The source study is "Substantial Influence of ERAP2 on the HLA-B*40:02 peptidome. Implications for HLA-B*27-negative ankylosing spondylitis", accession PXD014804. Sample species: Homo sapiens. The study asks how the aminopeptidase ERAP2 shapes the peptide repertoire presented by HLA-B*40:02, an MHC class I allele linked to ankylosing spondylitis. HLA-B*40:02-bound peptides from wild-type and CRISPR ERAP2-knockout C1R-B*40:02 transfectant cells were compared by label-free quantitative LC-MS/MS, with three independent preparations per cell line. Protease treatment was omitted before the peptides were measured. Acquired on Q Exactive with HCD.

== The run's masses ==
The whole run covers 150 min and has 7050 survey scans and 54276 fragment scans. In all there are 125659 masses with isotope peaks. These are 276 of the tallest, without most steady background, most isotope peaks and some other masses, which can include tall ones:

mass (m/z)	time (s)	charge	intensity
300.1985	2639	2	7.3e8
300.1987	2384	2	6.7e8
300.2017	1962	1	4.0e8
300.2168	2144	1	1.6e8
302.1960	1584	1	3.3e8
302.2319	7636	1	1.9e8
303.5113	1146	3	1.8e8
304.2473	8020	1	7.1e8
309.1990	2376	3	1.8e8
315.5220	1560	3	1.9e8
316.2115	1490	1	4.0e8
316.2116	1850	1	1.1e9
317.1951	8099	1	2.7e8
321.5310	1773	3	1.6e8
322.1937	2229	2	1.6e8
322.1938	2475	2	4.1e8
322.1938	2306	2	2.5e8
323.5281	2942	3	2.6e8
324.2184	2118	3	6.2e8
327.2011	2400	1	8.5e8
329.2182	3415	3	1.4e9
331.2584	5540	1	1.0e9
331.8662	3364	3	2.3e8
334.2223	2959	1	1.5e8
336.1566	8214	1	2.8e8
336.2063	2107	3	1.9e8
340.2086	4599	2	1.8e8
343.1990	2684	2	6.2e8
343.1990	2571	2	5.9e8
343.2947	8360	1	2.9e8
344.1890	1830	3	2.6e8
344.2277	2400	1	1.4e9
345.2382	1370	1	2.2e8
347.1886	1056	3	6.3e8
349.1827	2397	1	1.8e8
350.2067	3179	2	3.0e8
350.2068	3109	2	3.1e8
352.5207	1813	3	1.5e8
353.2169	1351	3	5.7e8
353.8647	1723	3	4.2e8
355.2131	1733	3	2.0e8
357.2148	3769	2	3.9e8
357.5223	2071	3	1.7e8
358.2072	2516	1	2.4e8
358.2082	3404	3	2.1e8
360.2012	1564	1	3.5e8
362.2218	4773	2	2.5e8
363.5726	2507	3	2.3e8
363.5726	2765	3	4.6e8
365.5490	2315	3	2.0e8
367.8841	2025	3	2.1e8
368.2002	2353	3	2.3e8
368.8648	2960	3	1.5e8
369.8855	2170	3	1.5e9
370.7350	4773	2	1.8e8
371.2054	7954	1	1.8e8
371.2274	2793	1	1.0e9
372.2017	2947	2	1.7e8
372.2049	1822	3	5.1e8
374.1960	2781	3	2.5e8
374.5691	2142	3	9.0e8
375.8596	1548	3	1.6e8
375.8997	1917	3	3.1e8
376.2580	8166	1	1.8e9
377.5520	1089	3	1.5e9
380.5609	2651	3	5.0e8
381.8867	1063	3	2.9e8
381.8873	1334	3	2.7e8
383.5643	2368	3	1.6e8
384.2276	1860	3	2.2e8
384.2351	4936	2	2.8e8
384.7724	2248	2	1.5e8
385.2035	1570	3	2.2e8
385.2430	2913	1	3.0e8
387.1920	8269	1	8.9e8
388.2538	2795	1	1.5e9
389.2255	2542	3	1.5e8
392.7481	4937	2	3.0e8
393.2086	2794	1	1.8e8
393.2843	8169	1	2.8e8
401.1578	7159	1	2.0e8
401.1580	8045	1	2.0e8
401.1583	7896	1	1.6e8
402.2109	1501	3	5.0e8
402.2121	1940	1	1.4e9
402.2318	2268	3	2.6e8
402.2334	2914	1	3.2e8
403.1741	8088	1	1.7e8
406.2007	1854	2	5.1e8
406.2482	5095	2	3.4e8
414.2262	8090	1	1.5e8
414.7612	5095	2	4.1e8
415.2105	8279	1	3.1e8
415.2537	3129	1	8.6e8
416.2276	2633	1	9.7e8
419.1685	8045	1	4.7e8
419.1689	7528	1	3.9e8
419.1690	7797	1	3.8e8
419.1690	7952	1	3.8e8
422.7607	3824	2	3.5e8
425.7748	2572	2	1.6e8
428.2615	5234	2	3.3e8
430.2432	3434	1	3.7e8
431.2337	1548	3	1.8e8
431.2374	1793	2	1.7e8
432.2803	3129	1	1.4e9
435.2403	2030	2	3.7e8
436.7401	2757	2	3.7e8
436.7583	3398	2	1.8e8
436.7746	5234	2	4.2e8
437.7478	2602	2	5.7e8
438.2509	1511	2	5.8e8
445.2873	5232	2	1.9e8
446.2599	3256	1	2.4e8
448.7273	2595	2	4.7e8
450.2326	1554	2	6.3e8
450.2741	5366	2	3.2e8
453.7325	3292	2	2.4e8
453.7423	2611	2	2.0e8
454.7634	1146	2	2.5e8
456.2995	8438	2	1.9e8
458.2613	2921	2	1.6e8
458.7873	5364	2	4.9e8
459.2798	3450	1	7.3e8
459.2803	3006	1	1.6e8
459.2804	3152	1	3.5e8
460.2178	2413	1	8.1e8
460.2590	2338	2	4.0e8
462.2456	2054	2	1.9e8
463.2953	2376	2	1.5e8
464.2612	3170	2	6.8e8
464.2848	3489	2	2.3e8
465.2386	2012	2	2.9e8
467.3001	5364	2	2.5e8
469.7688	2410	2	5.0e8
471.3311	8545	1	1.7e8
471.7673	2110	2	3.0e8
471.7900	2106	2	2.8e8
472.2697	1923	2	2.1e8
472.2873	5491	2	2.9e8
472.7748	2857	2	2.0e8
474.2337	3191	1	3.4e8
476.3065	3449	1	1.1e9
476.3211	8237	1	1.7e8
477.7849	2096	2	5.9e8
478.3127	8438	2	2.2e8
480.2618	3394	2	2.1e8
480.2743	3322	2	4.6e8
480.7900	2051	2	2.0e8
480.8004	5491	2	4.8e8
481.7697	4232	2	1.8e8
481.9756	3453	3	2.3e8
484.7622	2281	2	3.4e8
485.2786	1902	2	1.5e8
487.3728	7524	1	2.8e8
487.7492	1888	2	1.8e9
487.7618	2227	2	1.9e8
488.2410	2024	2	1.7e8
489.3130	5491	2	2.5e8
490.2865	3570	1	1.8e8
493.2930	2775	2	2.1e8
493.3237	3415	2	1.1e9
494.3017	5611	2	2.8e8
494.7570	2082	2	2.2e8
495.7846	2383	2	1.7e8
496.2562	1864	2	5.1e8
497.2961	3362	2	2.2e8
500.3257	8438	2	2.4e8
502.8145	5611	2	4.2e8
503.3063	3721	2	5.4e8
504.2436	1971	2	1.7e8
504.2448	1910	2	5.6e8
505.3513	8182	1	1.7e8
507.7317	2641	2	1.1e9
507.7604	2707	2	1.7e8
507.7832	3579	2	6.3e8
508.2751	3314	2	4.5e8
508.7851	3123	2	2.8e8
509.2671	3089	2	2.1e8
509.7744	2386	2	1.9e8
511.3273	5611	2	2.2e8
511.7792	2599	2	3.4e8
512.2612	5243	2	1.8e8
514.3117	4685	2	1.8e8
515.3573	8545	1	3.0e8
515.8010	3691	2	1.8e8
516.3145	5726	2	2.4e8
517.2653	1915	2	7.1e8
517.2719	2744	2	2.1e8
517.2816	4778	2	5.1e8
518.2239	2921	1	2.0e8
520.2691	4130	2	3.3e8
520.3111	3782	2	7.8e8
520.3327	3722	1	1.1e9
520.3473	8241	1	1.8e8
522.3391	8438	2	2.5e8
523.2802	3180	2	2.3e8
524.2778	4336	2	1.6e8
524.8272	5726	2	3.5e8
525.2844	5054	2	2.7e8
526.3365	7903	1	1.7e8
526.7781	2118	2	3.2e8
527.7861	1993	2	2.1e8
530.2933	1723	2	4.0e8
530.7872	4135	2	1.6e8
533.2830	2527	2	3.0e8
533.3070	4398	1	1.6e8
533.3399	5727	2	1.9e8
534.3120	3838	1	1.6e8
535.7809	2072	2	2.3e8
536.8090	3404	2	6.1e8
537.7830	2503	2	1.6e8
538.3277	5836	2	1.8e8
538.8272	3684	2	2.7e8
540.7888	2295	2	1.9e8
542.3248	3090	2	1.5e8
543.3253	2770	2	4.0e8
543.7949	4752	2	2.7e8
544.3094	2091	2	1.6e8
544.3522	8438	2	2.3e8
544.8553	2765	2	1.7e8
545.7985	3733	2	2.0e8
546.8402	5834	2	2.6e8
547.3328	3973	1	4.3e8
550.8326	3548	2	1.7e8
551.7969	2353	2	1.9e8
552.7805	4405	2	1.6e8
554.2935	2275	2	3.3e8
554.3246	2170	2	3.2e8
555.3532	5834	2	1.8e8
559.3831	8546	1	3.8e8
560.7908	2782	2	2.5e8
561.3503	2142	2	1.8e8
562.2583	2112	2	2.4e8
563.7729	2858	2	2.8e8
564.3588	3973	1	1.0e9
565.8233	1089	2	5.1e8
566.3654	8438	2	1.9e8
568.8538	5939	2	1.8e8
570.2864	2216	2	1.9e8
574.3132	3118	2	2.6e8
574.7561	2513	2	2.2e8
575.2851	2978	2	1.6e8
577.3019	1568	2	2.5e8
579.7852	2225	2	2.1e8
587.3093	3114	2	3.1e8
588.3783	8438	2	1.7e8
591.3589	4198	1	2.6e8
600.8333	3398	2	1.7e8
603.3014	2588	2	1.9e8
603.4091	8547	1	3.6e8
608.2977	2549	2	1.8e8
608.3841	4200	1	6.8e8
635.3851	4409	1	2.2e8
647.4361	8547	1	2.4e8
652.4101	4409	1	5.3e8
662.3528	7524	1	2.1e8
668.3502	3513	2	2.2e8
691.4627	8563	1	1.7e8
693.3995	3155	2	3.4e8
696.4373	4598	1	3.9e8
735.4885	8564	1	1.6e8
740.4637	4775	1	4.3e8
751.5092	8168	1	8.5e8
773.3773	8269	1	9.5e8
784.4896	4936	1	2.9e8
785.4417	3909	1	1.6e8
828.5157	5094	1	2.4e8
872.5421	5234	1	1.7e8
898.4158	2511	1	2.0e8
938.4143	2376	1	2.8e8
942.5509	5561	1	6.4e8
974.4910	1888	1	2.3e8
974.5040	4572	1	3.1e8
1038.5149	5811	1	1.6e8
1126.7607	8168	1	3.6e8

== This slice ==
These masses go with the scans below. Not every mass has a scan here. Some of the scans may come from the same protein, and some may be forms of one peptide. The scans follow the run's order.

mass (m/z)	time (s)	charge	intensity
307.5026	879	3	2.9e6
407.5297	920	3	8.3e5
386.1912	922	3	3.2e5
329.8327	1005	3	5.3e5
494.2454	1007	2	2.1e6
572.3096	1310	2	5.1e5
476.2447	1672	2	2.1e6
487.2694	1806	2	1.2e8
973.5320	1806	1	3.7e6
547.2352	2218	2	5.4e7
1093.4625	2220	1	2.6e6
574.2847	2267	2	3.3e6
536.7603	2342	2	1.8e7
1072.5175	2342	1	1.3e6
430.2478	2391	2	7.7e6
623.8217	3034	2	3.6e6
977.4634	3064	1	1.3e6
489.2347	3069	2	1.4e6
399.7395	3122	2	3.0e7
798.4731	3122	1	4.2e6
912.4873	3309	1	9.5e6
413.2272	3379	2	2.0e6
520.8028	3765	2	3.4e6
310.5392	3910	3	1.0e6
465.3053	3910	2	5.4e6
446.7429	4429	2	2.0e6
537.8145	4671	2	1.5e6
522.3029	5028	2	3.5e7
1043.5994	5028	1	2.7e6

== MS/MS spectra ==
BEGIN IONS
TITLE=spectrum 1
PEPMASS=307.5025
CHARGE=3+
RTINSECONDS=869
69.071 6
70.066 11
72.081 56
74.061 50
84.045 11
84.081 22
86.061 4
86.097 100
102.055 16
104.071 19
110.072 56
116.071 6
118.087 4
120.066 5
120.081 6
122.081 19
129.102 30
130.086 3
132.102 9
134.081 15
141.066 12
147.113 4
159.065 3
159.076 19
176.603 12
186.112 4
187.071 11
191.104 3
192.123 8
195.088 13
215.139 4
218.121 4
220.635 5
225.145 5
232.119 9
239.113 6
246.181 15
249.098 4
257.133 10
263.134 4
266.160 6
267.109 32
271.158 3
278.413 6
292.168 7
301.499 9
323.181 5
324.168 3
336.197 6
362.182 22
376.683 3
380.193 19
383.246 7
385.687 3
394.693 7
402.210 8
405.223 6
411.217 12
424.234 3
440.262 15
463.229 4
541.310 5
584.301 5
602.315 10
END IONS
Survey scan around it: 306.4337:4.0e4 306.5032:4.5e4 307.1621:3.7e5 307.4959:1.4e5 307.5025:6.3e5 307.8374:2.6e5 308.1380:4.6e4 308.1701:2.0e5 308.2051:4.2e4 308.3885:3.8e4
Suggested sequence: HELTGHKV (99%)
Annotated peaks: immonium V at 72.081; immonium T at 74.061; immonium E-H2O at 84.045; immonium K-NH3 at 84.081; immonium L/I at 86.097; immonium E at 102.055; immonium H at 110.072; y(1) at 118.087; int(TG-H2O) at 141.066; int(TG) at 159.076; y(3) 2+ at 192.123; int(GH) at 195.088; int(LT) at 215.139; y(4) 2+ at 220.635; b(4)-H2O 2+ at 232.119; a(2) at 239.113; y(2) at 246.181; b(2)-H2O at 249.098; int(HK) at 266.160; b(2) at 267.109; y(5) 2+ at 271.158; prec-H2O 3+ at 301.499; int(GHK) at 323.181; b(3)-H2O at 362.182; b(3) at 380.193; b(7) 2+ at 402.210; int(TGHK) at 424.234; y(4) at 440.262; b(4)-H2O at 463.229; y(5) at 541.310

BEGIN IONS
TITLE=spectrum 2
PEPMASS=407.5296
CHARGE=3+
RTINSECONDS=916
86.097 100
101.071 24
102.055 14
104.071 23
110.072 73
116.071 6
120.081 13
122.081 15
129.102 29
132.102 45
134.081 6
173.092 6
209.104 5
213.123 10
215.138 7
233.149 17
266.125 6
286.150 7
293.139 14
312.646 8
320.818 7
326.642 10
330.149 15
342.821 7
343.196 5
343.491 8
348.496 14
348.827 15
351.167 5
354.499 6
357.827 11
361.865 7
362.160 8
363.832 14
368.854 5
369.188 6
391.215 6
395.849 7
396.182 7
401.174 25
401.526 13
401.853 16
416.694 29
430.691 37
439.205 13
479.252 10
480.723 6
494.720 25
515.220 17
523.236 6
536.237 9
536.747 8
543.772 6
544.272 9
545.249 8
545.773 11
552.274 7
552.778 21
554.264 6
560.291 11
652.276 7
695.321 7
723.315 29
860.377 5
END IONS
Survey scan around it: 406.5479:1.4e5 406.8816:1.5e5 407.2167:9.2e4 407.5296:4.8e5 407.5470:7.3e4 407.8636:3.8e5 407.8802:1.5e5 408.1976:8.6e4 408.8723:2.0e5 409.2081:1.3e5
Suggested sequence: REDNHAHQTL (99%)
Annotated peaks: immonium L/I at 86.097; immonium Q at 101.071; immonium E at 102.055; immonium H at 110.072; y(1) at 132.102; int(HA) at 209.104; y(2)-H2O at 215.138; y(2) at 233.149; int(HQ) at 266.125; b(2) at 286.150; b(5) 2+ at 326.642; y(3)-H2O at 343.196; b(6) 2+ at 362.160; b(3) at 401.174; prec-H2O 3+ at 401.526; prec-NH3 3+ at 401.853; b(7) 2+ at 430.691; b(8) 2+ at 494.720; b(4) at 515.220; b(9)-H2O 2+ at 536.237; b(9) 2+ at 545.249; y(5)-NH3 at 552.274; b(5) at 652.276; a(6) at 695.321; b(6) at 723.315; b(7) at 860.377

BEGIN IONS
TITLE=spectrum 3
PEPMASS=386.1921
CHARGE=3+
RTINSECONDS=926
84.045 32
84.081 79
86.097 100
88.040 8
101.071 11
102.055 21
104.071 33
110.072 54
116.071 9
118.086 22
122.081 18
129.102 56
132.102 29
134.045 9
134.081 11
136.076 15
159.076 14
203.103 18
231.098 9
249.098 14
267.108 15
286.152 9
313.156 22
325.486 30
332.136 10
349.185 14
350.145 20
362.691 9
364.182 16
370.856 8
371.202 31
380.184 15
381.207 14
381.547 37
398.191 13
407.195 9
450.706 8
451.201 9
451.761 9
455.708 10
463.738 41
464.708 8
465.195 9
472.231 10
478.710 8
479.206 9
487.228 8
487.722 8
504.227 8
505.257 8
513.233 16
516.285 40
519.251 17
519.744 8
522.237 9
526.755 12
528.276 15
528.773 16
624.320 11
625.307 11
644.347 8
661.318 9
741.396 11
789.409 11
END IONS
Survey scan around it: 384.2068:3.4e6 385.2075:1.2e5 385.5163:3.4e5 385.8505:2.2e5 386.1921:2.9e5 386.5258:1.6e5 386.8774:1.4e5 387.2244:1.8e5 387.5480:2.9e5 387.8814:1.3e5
Suggested sequence: TEHKDREEL (99%)
Annotated peaks: immonium E-H2O at 84.045; immonium K-NH3 at 84.081; immonium L/I at 86.097; immonium D at 88.040; immonium E at 102.055; immonium H at 110.072; y(1) at 132.102; a(2) at 203.103; b(2) at 231.098; b(3)-H2O at 350.145; prec-H2O 3+ at 380.184; y(7) 2+ at 463.738; b(8)-H2O 2+ at 504.227; b(8) 2+ at 513.233; y(8)-H2O 2+ at 519.251; y(8)-NH3 2+ at 519.744; y(4)-H2O at 528.276; y(5) at 661.318; y(6) at 789.409

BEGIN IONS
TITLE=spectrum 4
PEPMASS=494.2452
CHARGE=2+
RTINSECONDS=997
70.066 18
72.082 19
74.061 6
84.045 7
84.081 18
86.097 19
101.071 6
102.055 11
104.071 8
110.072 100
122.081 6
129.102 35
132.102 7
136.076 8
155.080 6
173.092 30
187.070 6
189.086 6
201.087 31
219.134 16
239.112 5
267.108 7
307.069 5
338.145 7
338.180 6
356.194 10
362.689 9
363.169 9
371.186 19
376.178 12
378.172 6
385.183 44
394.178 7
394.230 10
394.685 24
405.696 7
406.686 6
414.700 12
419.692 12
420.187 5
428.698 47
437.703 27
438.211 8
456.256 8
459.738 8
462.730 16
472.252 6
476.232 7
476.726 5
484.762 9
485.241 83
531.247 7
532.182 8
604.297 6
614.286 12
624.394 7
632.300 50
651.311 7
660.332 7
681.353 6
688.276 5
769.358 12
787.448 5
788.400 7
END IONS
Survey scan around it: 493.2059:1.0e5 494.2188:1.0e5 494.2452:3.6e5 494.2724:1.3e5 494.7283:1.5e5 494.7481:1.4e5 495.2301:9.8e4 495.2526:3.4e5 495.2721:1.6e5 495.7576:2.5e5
Suggested sequence: RESSATHSL (95%)
Annotated peaks: immonium T at 74.061; immonium E-H2O at 84.045; immonium L/I at 86.097; immonium E at 102.055; immonium H at 110.072; y(1) at 132.102; int(AT-H2O) at 155.080; int(AT) at 173.092; y(2) at 219.134; int(TH) at 239.112; y(3)-H2O at 338.180; y(3) at 356.194; b(7)-H2O 2+ at 376.178; b(7) 2+ at 385.183; b(8)-H2O 2+ at 419.692; b(8)-NH3 2+ at 420.187; b(8) 2+ at 428.698; prec-H2O 2+ at 485.241; b(5) at 531.247; b(6)-H2O at 614.286; b(6) at 632.300; b(7) at 769.358

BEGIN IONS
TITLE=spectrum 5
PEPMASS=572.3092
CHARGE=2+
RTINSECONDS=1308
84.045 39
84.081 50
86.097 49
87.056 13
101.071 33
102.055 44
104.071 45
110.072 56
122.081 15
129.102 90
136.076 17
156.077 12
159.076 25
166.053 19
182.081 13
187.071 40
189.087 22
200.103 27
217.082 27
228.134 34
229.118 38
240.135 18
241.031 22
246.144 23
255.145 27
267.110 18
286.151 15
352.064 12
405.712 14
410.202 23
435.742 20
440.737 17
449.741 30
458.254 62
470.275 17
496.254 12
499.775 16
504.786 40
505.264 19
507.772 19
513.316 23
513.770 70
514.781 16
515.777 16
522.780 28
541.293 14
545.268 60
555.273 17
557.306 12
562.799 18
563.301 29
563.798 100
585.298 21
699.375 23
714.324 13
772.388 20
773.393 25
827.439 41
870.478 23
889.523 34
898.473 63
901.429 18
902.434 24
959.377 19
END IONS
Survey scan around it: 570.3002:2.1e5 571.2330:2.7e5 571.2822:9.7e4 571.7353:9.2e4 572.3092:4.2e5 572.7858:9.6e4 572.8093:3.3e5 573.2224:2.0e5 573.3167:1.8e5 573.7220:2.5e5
Suggested sequence: REKVGEQAQV (99%)
Annotated peaks: immonium E-H2O at 84.045; immonium K-NH3 at 84.081; immonium Q at 101.071; immonium E at 102.055; y(2)-H2O at 228.134; y(2)-NH3 at 229.118; y(2) at 246.144; b(2) at 286.151; b(7)-NH3 2+ at 405.712; b(8)-H2O 2+ at 440.737; b(8) 2+ at 449.741; b(4) at 513.316; b(9) 2+ at 513.770; prec-H2O 2+ at 563.301; prec-NH3 2+ at 563.798; b(6) at 699.375; b(7) at 827.439; a(8) at 870.478; b(8) at 898.473

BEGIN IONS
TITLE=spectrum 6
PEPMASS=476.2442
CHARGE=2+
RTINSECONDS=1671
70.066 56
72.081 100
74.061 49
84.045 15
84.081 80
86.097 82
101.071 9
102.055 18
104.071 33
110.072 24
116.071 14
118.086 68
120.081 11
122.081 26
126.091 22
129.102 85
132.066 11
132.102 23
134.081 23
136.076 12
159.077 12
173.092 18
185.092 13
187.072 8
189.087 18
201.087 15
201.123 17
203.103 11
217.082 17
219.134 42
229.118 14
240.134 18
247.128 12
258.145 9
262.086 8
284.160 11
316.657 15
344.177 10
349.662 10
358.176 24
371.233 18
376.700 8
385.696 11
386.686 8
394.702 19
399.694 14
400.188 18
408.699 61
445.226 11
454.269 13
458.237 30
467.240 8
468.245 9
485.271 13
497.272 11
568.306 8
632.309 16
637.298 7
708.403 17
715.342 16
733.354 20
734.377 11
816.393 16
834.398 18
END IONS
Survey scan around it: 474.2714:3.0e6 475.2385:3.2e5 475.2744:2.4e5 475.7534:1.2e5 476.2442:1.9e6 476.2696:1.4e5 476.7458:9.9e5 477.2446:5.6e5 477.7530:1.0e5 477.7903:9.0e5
Suggested sequence: KEINM[Oxidation]TTV (99%)
Annotated peaks: immonium V at 72.081; immonium T at 74.061; immonium E-H2O at 84.045; immonium K-NH3 at 84.081; immonium L/I at 86.097; immonium E at 102.055; y(1) at 118.086; y(2)-H2O at 201.123; y(2) at 219.134; b(2)-H2O at 240.134; b(2) at 258.145; b(5) 2+ at 316.657; b(6)-H2O 2+ at 358.176; b(3) at 371.233; b(7)-H2O 2+ at 408.699; prec-H2O 2+ at 467.240; b(4)-NH3 at 468.245; b(4) at 485.271; b(5)-CH4SO at 568.306; b(5) at 632.309; b(6)-H2O at 715.342; b(6) at 733.354; b(7)-H2O at 816.393; b(7) at 834.398

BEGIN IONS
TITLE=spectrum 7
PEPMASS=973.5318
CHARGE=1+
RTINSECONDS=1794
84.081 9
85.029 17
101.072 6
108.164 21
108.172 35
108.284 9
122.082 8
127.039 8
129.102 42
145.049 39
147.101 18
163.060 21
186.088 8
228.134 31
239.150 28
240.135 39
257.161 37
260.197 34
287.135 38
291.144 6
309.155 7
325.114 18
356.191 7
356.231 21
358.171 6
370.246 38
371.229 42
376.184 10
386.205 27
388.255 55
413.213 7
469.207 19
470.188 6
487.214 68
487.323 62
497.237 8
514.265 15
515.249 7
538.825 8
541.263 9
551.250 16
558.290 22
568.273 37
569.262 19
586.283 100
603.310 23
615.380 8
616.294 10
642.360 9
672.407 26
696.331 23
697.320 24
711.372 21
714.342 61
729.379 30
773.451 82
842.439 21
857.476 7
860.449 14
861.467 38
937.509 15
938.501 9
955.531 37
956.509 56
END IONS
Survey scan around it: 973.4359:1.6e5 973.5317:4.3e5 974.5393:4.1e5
Suggested sequence: AETGQVQKI (99%)
Annotated peaks: immonium K-NH3 at 84.081; immonium Q at 101.072; int(GQ) at 186.088; int(QV) at 228.134; int(QK) at 257.161; y(2) at 260.197; int(TGQ) at 287.135; int(QVQ) at 356.191; int(VQK) at 356.231; y(3)-H2O at 370.246; int(TGQV) at 386.205; y(3) at 388.255; int(GQVQ) at 413.213; b(5)-H2O at 469.207; b(5)-NH3 at 470.188; b(5) at 487.214; y(4) at 487.323; a(6) at 558.290; b(6)-H2O at 568.273; b(6)-NH3 at 569.262; b(6) at 586.283; y(5) at 615.380; y(6) at 672.407; b(7)-H2O at 696.331; b(7)-NH3 at 697.320; b(7) at 714.342; y(7) at 773.451; b(8) at 842.439; prec-NH3 at 956.509

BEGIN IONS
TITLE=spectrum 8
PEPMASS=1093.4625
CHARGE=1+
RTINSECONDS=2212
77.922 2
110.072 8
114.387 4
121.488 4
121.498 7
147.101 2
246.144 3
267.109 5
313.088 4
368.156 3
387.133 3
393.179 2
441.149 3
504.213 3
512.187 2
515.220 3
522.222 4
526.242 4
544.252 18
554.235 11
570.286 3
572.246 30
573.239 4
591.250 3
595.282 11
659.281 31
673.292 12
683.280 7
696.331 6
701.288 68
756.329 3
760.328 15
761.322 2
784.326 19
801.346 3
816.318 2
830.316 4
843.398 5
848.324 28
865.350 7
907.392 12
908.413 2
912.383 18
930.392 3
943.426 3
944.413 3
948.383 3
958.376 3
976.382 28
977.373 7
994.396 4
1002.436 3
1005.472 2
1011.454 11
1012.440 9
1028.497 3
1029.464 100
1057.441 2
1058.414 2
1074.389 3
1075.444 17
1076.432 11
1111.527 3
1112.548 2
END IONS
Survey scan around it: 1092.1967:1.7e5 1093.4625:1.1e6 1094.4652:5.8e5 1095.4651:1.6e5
Suggested sequence: GEFTHEM[Oxidation]QV (99%)
Annotated peaks: immonium H at 110.072; y(2) at 246.144; int(HE) at 267.109; int(THE) at 368.156; y(3) at 393.179; y(4)-H2O at 504.213; int(EFTH) at 515.220; y(4) at 522.222; a(5) at 544.252; b(5)-H2O at 554.235; b(5) at 572.246; y(5)-CH4SO at 595.282; y(5) at 659.281; a(6) at 673.292; b(6)-H2O at 683.280; y(6)-CH4SO at 696.331; b(6) at 701.288; y(6) at 760.328; b(7)-CH4SO at 784.326; b(7)-H2O at 830.316; y(7)-CH4SO at 843.398; b(7) at 848.324; y(7) at 907.392; b(8)-CH4SO at 912.383; a(8) at 948.383; b(8)-H2O at 958.376; b(8) at 976.382; prec-CH4SO at 1029.464; prec-H2O at 1075.444; prec-NH3 at 1076.432

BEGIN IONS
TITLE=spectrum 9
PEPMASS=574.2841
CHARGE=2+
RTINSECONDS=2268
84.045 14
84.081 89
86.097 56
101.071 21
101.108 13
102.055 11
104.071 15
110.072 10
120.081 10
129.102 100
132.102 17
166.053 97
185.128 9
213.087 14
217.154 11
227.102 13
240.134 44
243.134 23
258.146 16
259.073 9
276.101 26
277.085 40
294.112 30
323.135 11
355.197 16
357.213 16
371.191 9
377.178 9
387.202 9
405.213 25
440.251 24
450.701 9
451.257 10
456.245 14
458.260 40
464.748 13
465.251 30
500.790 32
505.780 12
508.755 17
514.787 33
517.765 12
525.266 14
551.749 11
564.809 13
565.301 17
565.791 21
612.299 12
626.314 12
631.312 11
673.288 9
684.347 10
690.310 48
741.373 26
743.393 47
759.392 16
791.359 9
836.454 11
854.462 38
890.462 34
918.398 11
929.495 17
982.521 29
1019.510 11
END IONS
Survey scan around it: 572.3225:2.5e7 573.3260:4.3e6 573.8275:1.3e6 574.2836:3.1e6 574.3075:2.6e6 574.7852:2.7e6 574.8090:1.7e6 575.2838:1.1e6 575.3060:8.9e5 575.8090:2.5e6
Suggested sequence: KEVTPEGLQM[Oxidation] (90%)
Annotated peaks: immonium E-H2O at 84.045; immonium K-NH3 at 84.081; immonium L/I at 86.097; immonium Q at 101.071; a(1) at 101.108; immonium E at 102.055; y(1) at 166.053; b(2)-H2O at 240.134; b(2) at 258.146; y(2)-H2O at 276.101; y(2)-NH3 at 277.085; y(2) at 294.112; b(3) at 357.213; b(7) 2+ at 371.191; b(4)-H2O at 440.251; b(4) at 458.260; int(PEGLQ) at 525.266; y(6)-CH4SO at 626.314; y(6)-NH3 at 673.288; b(6) at 684.347; y(6) at 690.310; b(7) at 741.373; y(7) at 791.359; b(8)-H2O at 836.454; b(8) at 854.462; b(9) at 982.521
Probably mixed in: KEFPEKQEL, 2+, precursor 574.30. Ions: y(1) at 132.102; b(3) at 405.213; b(5) at 631.312; y(6) at 743.393; y(7) at 890.462; y(8) at 1019.510

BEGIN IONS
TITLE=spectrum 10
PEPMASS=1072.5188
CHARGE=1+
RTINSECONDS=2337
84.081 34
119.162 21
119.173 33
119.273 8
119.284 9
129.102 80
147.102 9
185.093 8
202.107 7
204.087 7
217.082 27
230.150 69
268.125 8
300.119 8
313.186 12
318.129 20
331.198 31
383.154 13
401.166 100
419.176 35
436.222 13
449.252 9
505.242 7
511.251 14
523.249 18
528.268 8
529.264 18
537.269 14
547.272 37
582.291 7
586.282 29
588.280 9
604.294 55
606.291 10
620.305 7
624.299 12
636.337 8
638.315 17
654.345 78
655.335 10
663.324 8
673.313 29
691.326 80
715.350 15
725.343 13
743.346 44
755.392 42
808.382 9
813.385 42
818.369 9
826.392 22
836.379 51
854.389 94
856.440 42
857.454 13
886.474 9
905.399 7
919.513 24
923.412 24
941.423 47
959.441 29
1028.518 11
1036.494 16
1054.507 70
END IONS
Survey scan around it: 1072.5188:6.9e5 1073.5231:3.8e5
Suggested sequence: SETTKGSYSL (99%)
Annotated peaks: immonium K-NH3 at 84.081; b(2) at 217.082; int(TK) at 230.150; int(TTK-H2O) at 313.186; b(3) at 318.129; int(TTK) at 331.198; b(4) at 419.176; int(KGSY) at 436.222; b(5)-H2O at 529.264; b(5) at 547.272; b(6)-H2O at 586.282; b(6) at 604.294; y(6)-H2O at 636.337; y(6) at 654.345; b(7)-H2O at 673.313; b(7) at 691.326; y(7) at 755.392; a(8) at 826.392; b(8)-H2O at 836.379; b(8) at 854.389; y(8) at 856.440; b(9)-H2O at 923.412; b(9) at 941.423; prec-H2O at 1054.507

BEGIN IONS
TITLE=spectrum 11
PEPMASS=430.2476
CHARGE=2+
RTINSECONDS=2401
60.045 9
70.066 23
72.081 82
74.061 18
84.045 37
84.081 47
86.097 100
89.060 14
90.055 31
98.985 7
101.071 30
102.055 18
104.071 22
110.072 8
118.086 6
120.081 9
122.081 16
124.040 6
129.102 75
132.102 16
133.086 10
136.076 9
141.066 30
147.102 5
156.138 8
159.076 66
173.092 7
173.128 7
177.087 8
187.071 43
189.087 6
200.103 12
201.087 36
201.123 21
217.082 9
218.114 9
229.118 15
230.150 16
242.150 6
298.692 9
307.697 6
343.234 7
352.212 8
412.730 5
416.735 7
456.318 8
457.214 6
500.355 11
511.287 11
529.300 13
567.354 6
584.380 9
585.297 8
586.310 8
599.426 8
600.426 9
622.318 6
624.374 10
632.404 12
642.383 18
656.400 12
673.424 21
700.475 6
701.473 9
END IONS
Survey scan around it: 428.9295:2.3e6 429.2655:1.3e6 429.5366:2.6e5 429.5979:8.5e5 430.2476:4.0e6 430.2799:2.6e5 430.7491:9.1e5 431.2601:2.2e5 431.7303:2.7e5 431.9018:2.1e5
Suggested sequence: GETKLLQA (95%)
Annotated peaks: immonium T at 74.061; immonium E-H2O at 84.045; immonium K-NH3 at 84.081; immonium L/I at 86.097; y(1) at 90.055; immonium Q at 101.071; immonium E at 102.055; a(2) at 159.076; b(2) at 187.071; y(2)-H2O at 200.103; y(2)-NH3 at 201.087; y(2) at 218.114; int(TKL) at 343.234; int(TKLL) at 456.318; b(5)-H2O at 511.287; b(5) at 529.300; b(6)-H2O at 624.374; b(6) at 642.383; y(6)-NH3 at 656.400; y(6) at 673.424
Probably mixed in: RENGKTVIRVL, 3+, precursor 428.93. Ions: y(1) at 132.102; b(4) at 457.214; y(4) at 500.355; y(5) at 599.426; y(6) at 700.475

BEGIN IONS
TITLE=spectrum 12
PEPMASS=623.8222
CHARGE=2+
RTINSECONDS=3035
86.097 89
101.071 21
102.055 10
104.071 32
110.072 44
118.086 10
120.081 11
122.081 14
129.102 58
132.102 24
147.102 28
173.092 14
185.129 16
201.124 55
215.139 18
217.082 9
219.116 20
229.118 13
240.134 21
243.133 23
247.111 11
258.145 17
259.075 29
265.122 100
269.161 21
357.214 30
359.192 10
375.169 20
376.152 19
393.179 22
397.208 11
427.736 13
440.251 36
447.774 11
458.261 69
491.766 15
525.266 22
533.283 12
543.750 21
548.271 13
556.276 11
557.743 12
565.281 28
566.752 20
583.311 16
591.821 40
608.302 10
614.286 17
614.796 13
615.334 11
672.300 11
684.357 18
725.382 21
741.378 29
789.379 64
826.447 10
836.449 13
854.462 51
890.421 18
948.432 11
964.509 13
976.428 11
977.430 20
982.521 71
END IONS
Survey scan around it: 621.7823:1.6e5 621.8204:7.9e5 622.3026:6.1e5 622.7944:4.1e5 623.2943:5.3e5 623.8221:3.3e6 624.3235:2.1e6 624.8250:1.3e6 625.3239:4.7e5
Relative to scan 9, the neutral mass is about 99.08 Da heavier. The peaks in common include that scan's b(2), b(3), b(4), b(6), b(7), b(8) and b(9). Shifted by that mass: that scan's y(1) to 265.122 (y(2) here), y(2) to 393.179 (y(3) here), y(6) to 789.379 (y(7) here), y(7) to 890.421 (y(8) here).
Suggested sequence: KEVTPEGLQM[Oxidation]V (99%)
Annotated peaks: immonium L/I at 86.097; immonium Q at 101.071; immonium E at 102.055; y(1) at 118.086; y(2)-CH4SO at 201.124; int(EV) at 229.118; b(2)-H2O at 240.134; y(2)-H2O at 247.111; b(2) at 258.145; y(2) at 265.122; b(3) at 357.214; y(3)-H2O at 375.169; y(3)-NH3 at 376.152; y(3) at 393.179; int(PEGL) at 397.208; b(8) 2+ at 427.736; b(4)-H2O at 440.251; b(4) at 458.261; b(9) 2+ at 491.766; int(PEGLQ) at 525.266; b(10)-H2O 2+ at 556.276; b(10) 2+ at 565.281; prec-CH4SO 2+ at 591.821; int(PEGLQM[Oxidation]) at 672.300; b(6) at 684.357; y(7)-CH4SO at 725.382; b(7) at 741.378; y(7) at 789.379; b(8)-H2O at 836.449; b(8) at 854.462; y(8) at 890.421; b(9)-H2O at 964.509; b(9) at 982.521

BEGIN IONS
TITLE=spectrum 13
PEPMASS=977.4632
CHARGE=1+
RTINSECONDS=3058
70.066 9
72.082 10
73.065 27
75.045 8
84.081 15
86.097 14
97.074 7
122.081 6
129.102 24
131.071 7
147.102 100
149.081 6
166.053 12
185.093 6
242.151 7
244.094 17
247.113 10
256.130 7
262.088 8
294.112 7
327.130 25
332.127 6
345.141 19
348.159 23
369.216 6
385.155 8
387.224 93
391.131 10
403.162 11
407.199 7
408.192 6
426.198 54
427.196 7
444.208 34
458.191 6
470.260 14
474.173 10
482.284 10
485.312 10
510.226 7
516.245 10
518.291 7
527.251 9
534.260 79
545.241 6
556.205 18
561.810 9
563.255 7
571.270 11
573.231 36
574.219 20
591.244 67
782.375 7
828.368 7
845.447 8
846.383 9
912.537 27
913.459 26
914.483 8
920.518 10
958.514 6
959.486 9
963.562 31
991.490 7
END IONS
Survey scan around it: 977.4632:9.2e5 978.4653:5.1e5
Suggested sequence: NETVM[Oxidation]PSAL (99%)
Annotated peaks: immonium P at 70.066; immonium V at 72.082; immonium L/I at 86.097; int(PS) at 185.093; b(2) at 244.094; int(VM[Oxidation]) at 247.113; int(PSA) at 256.130; int(M[Oxidation]PS) at 332.127; b(3) at 345.141; int(TVM[Oxidation]) at 348.159; y(4)-H2O at 369.216; y(4) at 387.224; int(M[Oxidation]PSA) at 403.162; b(4)-H2O at 426.198; b(4) at 444.208; y(5)-CH4SO at 470.260; y(5)-H2O at 516.245; y(5) at 534.260; b(5)-H2O at 573.231; b(5)-NH3 at 574.219; b(5) at 591.244; prec-CH4SO at 913.459

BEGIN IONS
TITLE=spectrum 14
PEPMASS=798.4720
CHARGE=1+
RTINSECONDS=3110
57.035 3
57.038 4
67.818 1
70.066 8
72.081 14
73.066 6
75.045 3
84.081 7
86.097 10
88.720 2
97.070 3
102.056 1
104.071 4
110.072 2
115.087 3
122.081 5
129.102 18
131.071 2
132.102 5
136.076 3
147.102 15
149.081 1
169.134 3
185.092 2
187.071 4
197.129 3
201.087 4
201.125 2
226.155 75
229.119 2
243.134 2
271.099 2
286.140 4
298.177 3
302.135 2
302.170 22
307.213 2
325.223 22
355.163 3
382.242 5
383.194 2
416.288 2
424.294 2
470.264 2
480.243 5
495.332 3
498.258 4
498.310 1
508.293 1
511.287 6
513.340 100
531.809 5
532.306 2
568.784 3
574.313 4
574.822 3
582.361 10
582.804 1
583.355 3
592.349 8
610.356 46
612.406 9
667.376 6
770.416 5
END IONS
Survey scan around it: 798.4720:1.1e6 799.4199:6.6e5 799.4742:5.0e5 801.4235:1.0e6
Suggested sequence: GEVPKVGL (99%)
Annotated peaks: immonium P at 70.066; immonium V at 72.081; immonium K-NH3 at 84.081; immonium L/I at 86.097; immonium E at 102.056; y(1) at 132.102; int(VP-CO) at 169.134; b(2) at 187.071; int(VP) at 197.129; int(EV-CO) at 201.125; int(PK) at 226.155; int(EV) at 229.119; b(3) at 286.140; int(VPK) at 325.223; int(PKVG) at 382.242; b(4) at 383.194; y(4) at 416.288; int(VPKV) at 424.294; b(5) at 511.287; y(5) at 513.340; a(6) at 582.361; b(6)-H2O at 592.349; b(6) at 610.356; y(6) at 612.406; b(7) at 667.376

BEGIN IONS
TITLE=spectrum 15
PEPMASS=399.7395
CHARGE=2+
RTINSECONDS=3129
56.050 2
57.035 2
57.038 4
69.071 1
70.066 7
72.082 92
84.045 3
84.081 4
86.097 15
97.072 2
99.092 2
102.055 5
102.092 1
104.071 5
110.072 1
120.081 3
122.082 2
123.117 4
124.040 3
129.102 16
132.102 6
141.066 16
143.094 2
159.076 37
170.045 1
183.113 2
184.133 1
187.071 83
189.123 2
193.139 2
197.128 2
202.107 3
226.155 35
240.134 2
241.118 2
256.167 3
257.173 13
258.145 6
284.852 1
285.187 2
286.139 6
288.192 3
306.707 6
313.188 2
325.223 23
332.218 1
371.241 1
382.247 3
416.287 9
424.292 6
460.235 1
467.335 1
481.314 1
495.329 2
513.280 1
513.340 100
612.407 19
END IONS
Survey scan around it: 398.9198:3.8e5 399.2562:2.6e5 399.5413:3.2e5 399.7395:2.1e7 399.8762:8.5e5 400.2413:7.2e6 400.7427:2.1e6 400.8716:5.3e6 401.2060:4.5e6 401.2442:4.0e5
The same neutral mass as scan 14, at another charge and at about the same time. Recurring here: that scan's b(2), b(3), y(1), y(4), y(5) and y(6).
Suggested sequence: GEVPKVGL (99%)
Annotated peaks: immonium P at 70.066; immonium V at 72.082; immonium E-H2O at 84.045; immonium K-NH3 at 84.081; immonium L/I at 86.097; immonium E at 102.055; y(1) at 132.102; a(2) at 159.076; b(2) at 187.071; y(2) at 189.123; int(VP) at 197.128; int(PK) at 226.155; y(5) 2+ at 257.173; a(3) at 258.145; b(3) at 286.139; y(3) at 288.192; y(6) 2+ at 306.707; int(VPK) at 325.223; int(PKVG) at 382.247; y(4) at 416.287; int(VPKV) at 424.292; y(5) at 513.340; y(6) at 612.407

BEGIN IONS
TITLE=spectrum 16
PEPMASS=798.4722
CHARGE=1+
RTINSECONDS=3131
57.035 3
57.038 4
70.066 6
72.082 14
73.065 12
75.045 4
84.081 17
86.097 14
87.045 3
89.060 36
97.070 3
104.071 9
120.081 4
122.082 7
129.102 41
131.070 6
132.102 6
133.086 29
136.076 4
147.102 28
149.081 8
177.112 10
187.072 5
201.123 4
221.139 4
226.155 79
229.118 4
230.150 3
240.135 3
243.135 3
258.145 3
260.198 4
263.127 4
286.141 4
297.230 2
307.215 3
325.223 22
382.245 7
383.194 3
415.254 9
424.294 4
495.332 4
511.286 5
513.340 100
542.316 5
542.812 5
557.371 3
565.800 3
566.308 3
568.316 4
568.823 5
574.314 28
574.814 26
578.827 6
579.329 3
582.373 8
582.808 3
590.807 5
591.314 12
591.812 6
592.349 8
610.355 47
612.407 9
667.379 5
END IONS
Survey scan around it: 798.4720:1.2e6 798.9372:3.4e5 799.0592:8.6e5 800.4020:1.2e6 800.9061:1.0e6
Same precursor as scan 14 and at about the same time. The peaks in common include that scan's b(3), b(4), b(5), b(6), b(7), y(1), y(5) and y(6).
Suggested sequence: GEVPKVGL (99%)
Annotated peaks: immonium P at 70.066; immonium V at 72.082; immonium K-NH3 at 84.081; immonium L/I at 86.097; y(1) at 132.102; b(2) at 187.072; a(3) at 258.145; b(3) at 286.141; int(VPK) at 325.223; int(PKVG) at 382.245; b(4) at 383.194; int(VPKV) at 424.294; b(5) at 511.286; y(5) at 513.340; b(6)-H2O at 592.349; b(6) at 610.355; y(6) at 612.407; b(7) at 667.379

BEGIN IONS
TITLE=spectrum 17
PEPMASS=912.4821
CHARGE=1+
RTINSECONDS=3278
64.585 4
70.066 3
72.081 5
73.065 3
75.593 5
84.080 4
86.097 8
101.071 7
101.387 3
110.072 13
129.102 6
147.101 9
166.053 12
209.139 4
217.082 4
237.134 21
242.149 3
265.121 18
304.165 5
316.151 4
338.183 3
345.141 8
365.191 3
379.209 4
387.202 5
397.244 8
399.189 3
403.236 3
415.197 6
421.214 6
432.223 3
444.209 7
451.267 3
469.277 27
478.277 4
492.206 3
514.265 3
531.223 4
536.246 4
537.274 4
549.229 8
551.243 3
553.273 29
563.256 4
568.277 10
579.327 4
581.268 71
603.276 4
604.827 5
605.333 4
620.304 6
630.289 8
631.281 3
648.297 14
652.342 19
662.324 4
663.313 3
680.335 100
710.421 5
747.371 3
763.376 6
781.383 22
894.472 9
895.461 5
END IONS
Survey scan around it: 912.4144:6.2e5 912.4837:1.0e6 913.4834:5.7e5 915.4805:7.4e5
Suggested sequence: SDLQHVTL (99%)
Annotated peaks: immonium V at 72.081; immonium L/I at 86.097; immonium Q at 101.071; immonium H at 110.072; int(HV-CO) at 209.139; int(HV) at 237.134; int(LQ) at 242.149; b(3) at 316.151; int(HVT) at 338.183; int(QHV) at 365.191; int(LQH) at 379.209; b(4) at 444.209; y(4)-H2O at 451.267; y(4) at 469.277; int(LQHV) at 478.277; a(5) at 553.273; b(5)-H2O at 563.256; y(5)-H2O at 579.327; b(5) at 581.268; a(6) at 652.342; b(6)-H2O at 662.324; b(6)-NH3 at 663.313; b(6) at 680.335; y(6) at 710.421; b(7)-H2O at 763.376; b(7) at 781.383; prec-H2O at 894.472
Probably mixed in: SEQFGVVM[Oxidation], 1+, precursor 912.42. Ions: y(1) at 166.053; b(2) at 217.082; y(2) at 265.121; b(3) at 345.141; y(4) at 421.214; b(4) at 492.206; b(5) at 549.229; y(5) at 568.277; b(6) at 648.297; b(7) at 747.371

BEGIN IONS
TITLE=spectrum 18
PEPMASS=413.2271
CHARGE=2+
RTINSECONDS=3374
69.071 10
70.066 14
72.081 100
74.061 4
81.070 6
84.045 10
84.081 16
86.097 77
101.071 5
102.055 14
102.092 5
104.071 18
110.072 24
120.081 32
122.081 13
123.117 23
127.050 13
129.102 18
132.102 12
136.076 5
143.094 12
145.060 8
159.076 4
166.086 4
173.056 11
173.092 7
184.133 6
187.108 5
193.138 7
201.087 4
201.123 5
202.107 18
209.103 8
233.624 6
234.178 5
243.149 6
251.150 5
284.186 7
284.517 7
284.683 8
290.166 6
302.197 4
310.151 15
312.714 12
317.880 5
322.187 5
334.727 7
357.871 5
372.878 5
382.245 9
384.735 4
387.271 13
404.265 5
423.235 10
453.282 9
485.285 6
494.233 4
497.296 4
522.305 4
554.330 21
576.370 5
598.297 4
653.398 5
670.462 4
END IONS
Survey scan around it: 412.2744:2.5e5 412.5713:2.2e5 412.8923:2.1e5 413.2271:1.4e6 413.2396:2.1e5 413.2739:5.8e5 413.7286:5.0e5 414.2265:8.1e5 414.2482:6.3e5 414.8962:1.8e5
Suggested sequence: GDVTAHLL (99%)
Annotated peaks: immonium V at 72.081; immonium T at 74.061; immonium L/I at 86.097; immonium H at 110.072; y(1) at 132.102; a(2) at 145.060; b(2) at 173.056; int(TAH) at 310.151; int(AHL) at 322.187; y(3) at 382.245; int(TAHL) at 423.235; y(4) at 453.282; y(5) at 554.330; y(6) at 653.398

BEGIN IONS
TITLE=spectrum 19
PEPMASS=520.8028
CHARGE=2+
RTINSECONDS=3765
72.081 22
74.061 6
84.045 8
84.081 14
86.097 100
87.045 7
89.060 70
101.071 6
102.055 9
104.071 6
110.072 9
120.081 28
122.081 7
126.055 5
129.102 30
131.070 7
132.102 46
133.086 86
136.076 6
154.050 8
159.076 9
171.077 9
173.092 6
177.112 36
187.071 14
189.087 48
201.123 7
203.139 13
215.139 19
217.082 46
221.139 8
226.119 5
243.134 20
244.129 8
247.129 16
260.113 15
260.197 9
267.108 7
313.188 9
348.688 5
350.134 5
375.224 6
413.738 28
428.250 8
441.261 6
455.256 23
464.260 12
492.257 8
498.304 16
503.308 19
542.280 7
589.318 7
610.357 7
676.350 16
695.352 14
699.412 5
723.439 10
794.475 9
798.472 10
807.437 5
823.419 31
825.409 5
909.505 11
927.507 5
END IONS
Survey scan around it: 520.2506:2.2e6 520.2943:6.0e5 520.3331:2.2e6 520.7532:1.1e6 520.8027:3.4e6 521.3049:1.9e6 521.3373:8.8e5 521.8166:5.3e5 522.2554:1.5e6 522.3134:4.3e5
Suggested sequence: LELKEPQAL (95%)
Annotated peaks: immonium E-H2O at 84.045; immonium K-NH3 at 84.081; immonium L/I at 86.097; immonium Q at 101.071; immonium E at 102.055; y(1) at 132.102; y(2) at 203.139; a(2) at 215.139; b(2) at 243.134; y(3)-H2O at 313.188; y(4) at 428.250; b(8) 2+ at 455.256; y(8) 2+ at 464.260; y(7) at 798.472; b(8) at 909.505; y(8) at 927.507
Probably mixed in: SEFSDVDKL, 2+, precursor 520.25. Ions: b(2) at 217.082; y(2) at 260.197; y(3) at 375.224; y(5) at 589.318; y(6) at 676.350; y(7) at 823.419

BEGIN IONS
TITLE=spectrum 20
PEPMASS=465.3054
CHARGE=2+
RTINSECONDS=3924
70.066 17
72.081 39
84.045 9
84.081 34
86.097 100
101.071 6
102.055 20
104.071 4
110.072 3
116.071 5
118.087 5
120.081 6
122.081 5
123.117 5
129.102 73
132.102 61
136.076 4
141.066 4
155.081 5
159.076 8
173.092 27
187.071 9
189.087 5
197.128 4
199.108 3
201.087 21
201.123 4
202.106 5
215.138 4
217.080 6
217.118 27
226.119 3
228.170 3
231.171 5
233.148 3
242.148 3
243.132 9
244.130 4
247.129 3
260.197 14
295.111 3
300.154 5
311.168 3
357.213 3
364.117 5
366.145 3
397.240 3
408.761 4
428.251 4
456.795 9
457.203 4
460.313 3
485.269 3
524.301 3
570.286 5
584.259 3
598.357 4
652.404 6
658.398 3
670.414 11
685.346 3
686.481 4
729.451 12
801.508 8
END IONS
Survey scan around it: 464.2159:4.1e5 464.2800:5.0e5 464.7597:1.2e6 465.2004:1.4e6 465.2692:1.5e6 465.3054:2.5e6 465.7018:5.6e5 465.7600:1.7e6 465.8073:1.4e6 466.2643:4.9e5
Suggested sequence: KDLLTVKL (99%)
Annotated peaks: immonium V at 72.081; immonium K-NH3 at 84.081; immonium L/I at 86.097; y(1) at 132.102; b(2)-H2O at 226.119; b(2) at 244.130; y(2) at 260.197; b(3) at 357.213; prec-NH3 2+ at 456.795; y(4) at 460.313; b(6)-H2O at 652.404; b(6) at 670.414; y(6) at 686.481; y(7) at 801.508

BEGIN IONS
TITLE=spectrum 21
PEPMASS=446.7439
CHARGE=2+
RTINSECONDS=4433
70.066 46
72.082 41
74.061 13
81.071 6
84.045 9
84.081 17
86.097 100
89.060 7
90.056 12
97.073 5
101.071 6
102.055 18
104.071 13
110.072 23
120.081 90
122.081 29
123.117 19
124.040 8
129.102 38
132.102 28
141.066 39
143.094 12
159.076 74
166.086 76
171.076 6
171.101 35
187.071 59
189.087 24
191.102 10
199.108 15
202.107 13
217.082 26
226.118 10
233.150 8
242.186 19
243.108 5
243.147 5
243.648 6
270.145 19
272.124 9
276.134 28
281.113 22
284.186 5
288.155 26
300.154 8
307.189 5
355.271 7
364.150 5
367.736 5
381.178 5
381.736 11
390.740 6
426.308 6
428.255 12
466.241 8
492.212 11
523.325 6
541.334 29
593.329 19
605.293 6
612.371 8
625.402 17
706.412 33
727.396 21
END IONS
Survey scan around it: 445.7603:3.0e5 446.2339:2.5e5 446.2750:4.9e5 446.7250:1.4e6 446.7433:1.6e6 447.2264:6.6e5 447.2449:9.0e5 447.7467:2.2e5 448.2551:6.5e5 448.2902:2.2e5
Suggested sequence: GELKIADF (60%); GELKLADF (40%)
Annotated peaks for the first candidate: immonium E-H2O at 84.045; immonium K-NH3 at 84.081; immonium L/I at 86.097; immonium E at 102.055; immonium F at 120.081; a(2) at 159.076; y(1) at 166.086; b(2) at 187.071; int(LK) at 242.186; y(2) at 281.113; b(3) at 300.154; int(LKI) at 355.271; int(LKIA) at 426.308; b(5)-H2O at 523.325; b(5) at 541.334; y(5) at 593.329; b(6) at 612.371; y(6) at 706.412; b(7) at 727.396

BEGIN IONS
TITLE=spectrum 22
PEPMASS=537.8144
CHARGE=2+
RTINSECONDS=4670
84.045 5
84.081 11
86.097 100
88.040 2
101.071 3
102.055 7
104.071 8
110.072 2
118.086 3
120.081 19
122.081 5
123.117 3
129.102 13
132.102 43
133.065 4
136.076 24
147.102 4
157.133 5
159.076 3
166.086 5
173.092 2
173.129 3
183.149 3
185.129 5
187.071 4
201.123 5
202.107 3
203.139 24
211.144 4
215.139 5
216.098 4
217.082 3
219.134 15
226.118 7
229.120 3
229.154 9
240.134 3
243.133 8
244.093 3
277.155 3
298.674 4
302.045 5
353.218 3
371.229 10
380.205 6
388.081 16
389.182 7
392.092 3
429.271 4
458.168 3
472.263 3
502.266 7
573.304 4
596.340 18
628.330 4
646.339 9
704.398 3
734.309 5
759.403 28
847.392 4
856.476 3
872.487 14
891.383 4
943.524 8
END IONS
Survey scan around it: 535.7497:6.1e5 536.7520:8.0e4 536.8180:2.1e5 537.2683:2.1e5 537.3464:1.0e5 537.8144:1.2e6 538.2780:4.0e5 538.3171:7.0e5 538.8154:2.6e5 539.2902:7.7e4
Suggested sequence: KELPQYLAL (99%)
Annotated peaks: immonium E-H2O at 84.045; immonium K-NH3 at 84.081; immonium L/I at 86.097; immonium Q at 101.071; immonium E at 102.055; y(1) at 132.102; immonium Y at 136.076; int(LP-CO) at 183.149; y(2)-H2O at 185.129; y(2) at 203.139; int(LP) at 211.144; int(EL-CO) at 215.139; int(PQ) at 226.118; b(2)-H2O at 240.134; int(EL) at 243.133; int(YL) at 277.155; b(5) 2+ at 298.674; b(3)-H2O at 353.218; b(3) at 371.229; b(6) 2+ at 380.205; int(PQY) at 389.182; b(8) 2+ at 472.263; int(LPQY) at 502.266; int(PQYLA) at 573.304; b(5) at 596.340; y(6) at 704.398; b(6) at 759.403; b(7) at 872.487; b(8) at 943.524

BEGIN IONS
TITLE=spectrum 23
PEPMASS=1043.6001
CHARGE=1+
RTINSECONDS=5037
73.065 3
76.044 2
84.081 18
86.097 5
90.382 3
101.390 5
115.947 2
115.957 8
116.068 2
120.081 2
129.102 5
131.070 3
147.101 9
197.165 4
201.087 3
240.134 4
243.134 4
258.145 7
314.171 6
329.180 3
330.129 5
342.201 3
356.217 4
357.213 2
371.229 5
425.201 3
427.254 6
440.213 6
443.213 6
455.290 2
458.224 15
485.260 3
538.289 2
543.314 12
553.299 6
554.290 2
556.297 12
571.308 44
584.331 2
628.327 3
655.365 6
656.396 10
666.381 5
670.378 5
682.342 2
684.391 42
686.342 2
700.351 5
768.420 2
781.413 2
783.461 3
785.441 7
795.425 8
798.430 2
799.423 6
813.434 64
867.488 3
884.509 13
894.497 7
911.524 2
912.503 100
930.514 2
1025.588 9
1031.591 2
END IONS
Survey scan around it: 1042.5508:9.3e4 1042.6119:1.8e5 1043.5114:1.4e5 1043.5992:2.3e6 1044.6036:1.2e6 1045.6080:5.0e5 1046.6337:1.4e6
Suggested sequence: KEAEILEVL (99%)
Annotated peaks: immonium K-NH3 at 84.081; immonium L/I at 86.097; int(EA) at 201.087; int(EI) at 243.134; b(2) at 258.145; int(AEI) at 314.171; b(3) at 329.180; int(EAE) at 330.129; y(3)-H2O at 342.201; int(EIL) at 356.217; int(AEIL) at 427.254; b(4)-H2O at 440.213; int(EAEI) at 443.213; y(4)-H2O at 455.290; b(4) at 458.224; int(EILE) at 485.260; a(5) at 543.314; b(5)-H2O at 553.299; b(5) at 571.308; a(6) at 656.396; b(6)-H2O at 666.381; b(6) at 684.391; a(7) at 785.441; b(7)-H2O at 795.425; b(7) at 813.434; a(8) at 884.509; b(8)-H2O at 894.497; b(8) at 912.503; prec-H2O at 1025.588

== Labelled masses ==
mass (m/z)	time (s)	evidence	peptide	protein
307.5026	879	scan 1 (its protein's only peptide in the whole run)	HELTGHKV	PRKAA1 (rests on one peptide)
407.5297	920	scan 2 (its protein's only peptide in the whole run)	REDNHAHQTL	KCNN3 (rests on one peptide)
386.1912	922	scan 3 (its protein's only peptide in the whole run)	TEHKDREEL	ERICH3 (rests on one peptide)
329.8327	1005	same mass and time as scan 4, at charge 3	RESSATHSL	ICE1
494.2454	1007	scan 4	RESSATHSL	ICE1
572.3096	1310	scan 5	REKVGEQAQV	CLTC (or a close relative)
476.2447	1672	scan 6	KEINM[Oxidation]TTV	DNA2
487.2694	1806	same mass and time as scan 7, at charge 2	AETGQVQKI	CLTC
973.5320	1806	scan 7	AETGQVQKI	CLTC
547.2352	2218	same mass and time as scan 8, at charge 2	GEFTHEM[Oxidation]QV	ASXL1
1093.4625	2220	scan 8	GEFTHEM[Oxidation]QV	ASXL1
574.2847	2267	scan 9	KEVTPEGLQM[Oxidation]	PAICS
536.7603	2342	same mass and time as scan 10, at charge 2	SETTKGSYSL	HCK
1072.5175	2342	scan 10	SETTKGSYSL	HCK
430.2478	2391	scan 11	GETKLLQA	CIITA
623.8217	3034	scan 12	KEVTPEGLQM[Oxidation]V	PAICS
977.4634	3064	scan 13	NETVM[Oxidation]PSAL	ZC3H7A
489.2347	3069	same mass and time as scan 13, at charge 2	NETVM[Oxidation]PSAL	ZC3H7A
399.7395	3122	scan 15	GEVPKVGL	CDK5RAP2
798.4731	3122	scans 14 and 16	GEVPKVGL	CDK5RAP2
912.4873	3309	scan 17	SDLQHVTL	PRR11
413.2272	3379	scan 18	GDVTAHLL	URB2
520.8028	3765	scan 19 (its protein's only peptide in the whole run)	LELKEPQAL	FCRLB (rests on one peptide)
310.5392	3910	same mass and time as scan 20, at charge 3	KDLLTVKL	PRR11
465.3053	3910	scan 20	KDLLTVKL	PRR11
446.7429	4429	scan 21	GELKIADF (I or L uncertain)	AURKB (or a close relative)
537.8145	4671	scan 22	KELPQYLAL	CIITA
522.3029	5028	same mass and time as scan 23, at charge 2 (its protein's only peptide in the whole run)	KEAEILEVL	CPOX (rests on one peptide)
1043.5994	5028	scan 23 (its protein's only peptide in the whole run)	KEAEILEVL	CPOX (rests on one peptide)

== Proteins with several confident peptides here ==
- Scans 5 and 7: 2 peptides of Clathrin heavy chain 1 (CLTC, Q00610). These scans cover residues 41-50 and 493-501 of its 1675 residues. 1 of the peptides could also come from a close relative.
- Scans 9 and 12: 2 peptides of Bifunctional phosphoribosylaminoimidazole carboxylase/phosphoribosylaminoimidazole succinocarboxamide synthetase (PAICS, P22234). These scans cover residues 235-245 of its 425 residues.
- Scans 11 and 22: 2 peptides of MHC class II transactivator (CIITA, P33076). These scans cover residues 731-739 and 903-910 of its 1130 residues.
- Scans 17 and 20: 2 peptides of Proline-rich protein 11 (PRR11, Q96HE9). These scans cover residues 230-237 and 263-270 of its 360 residues.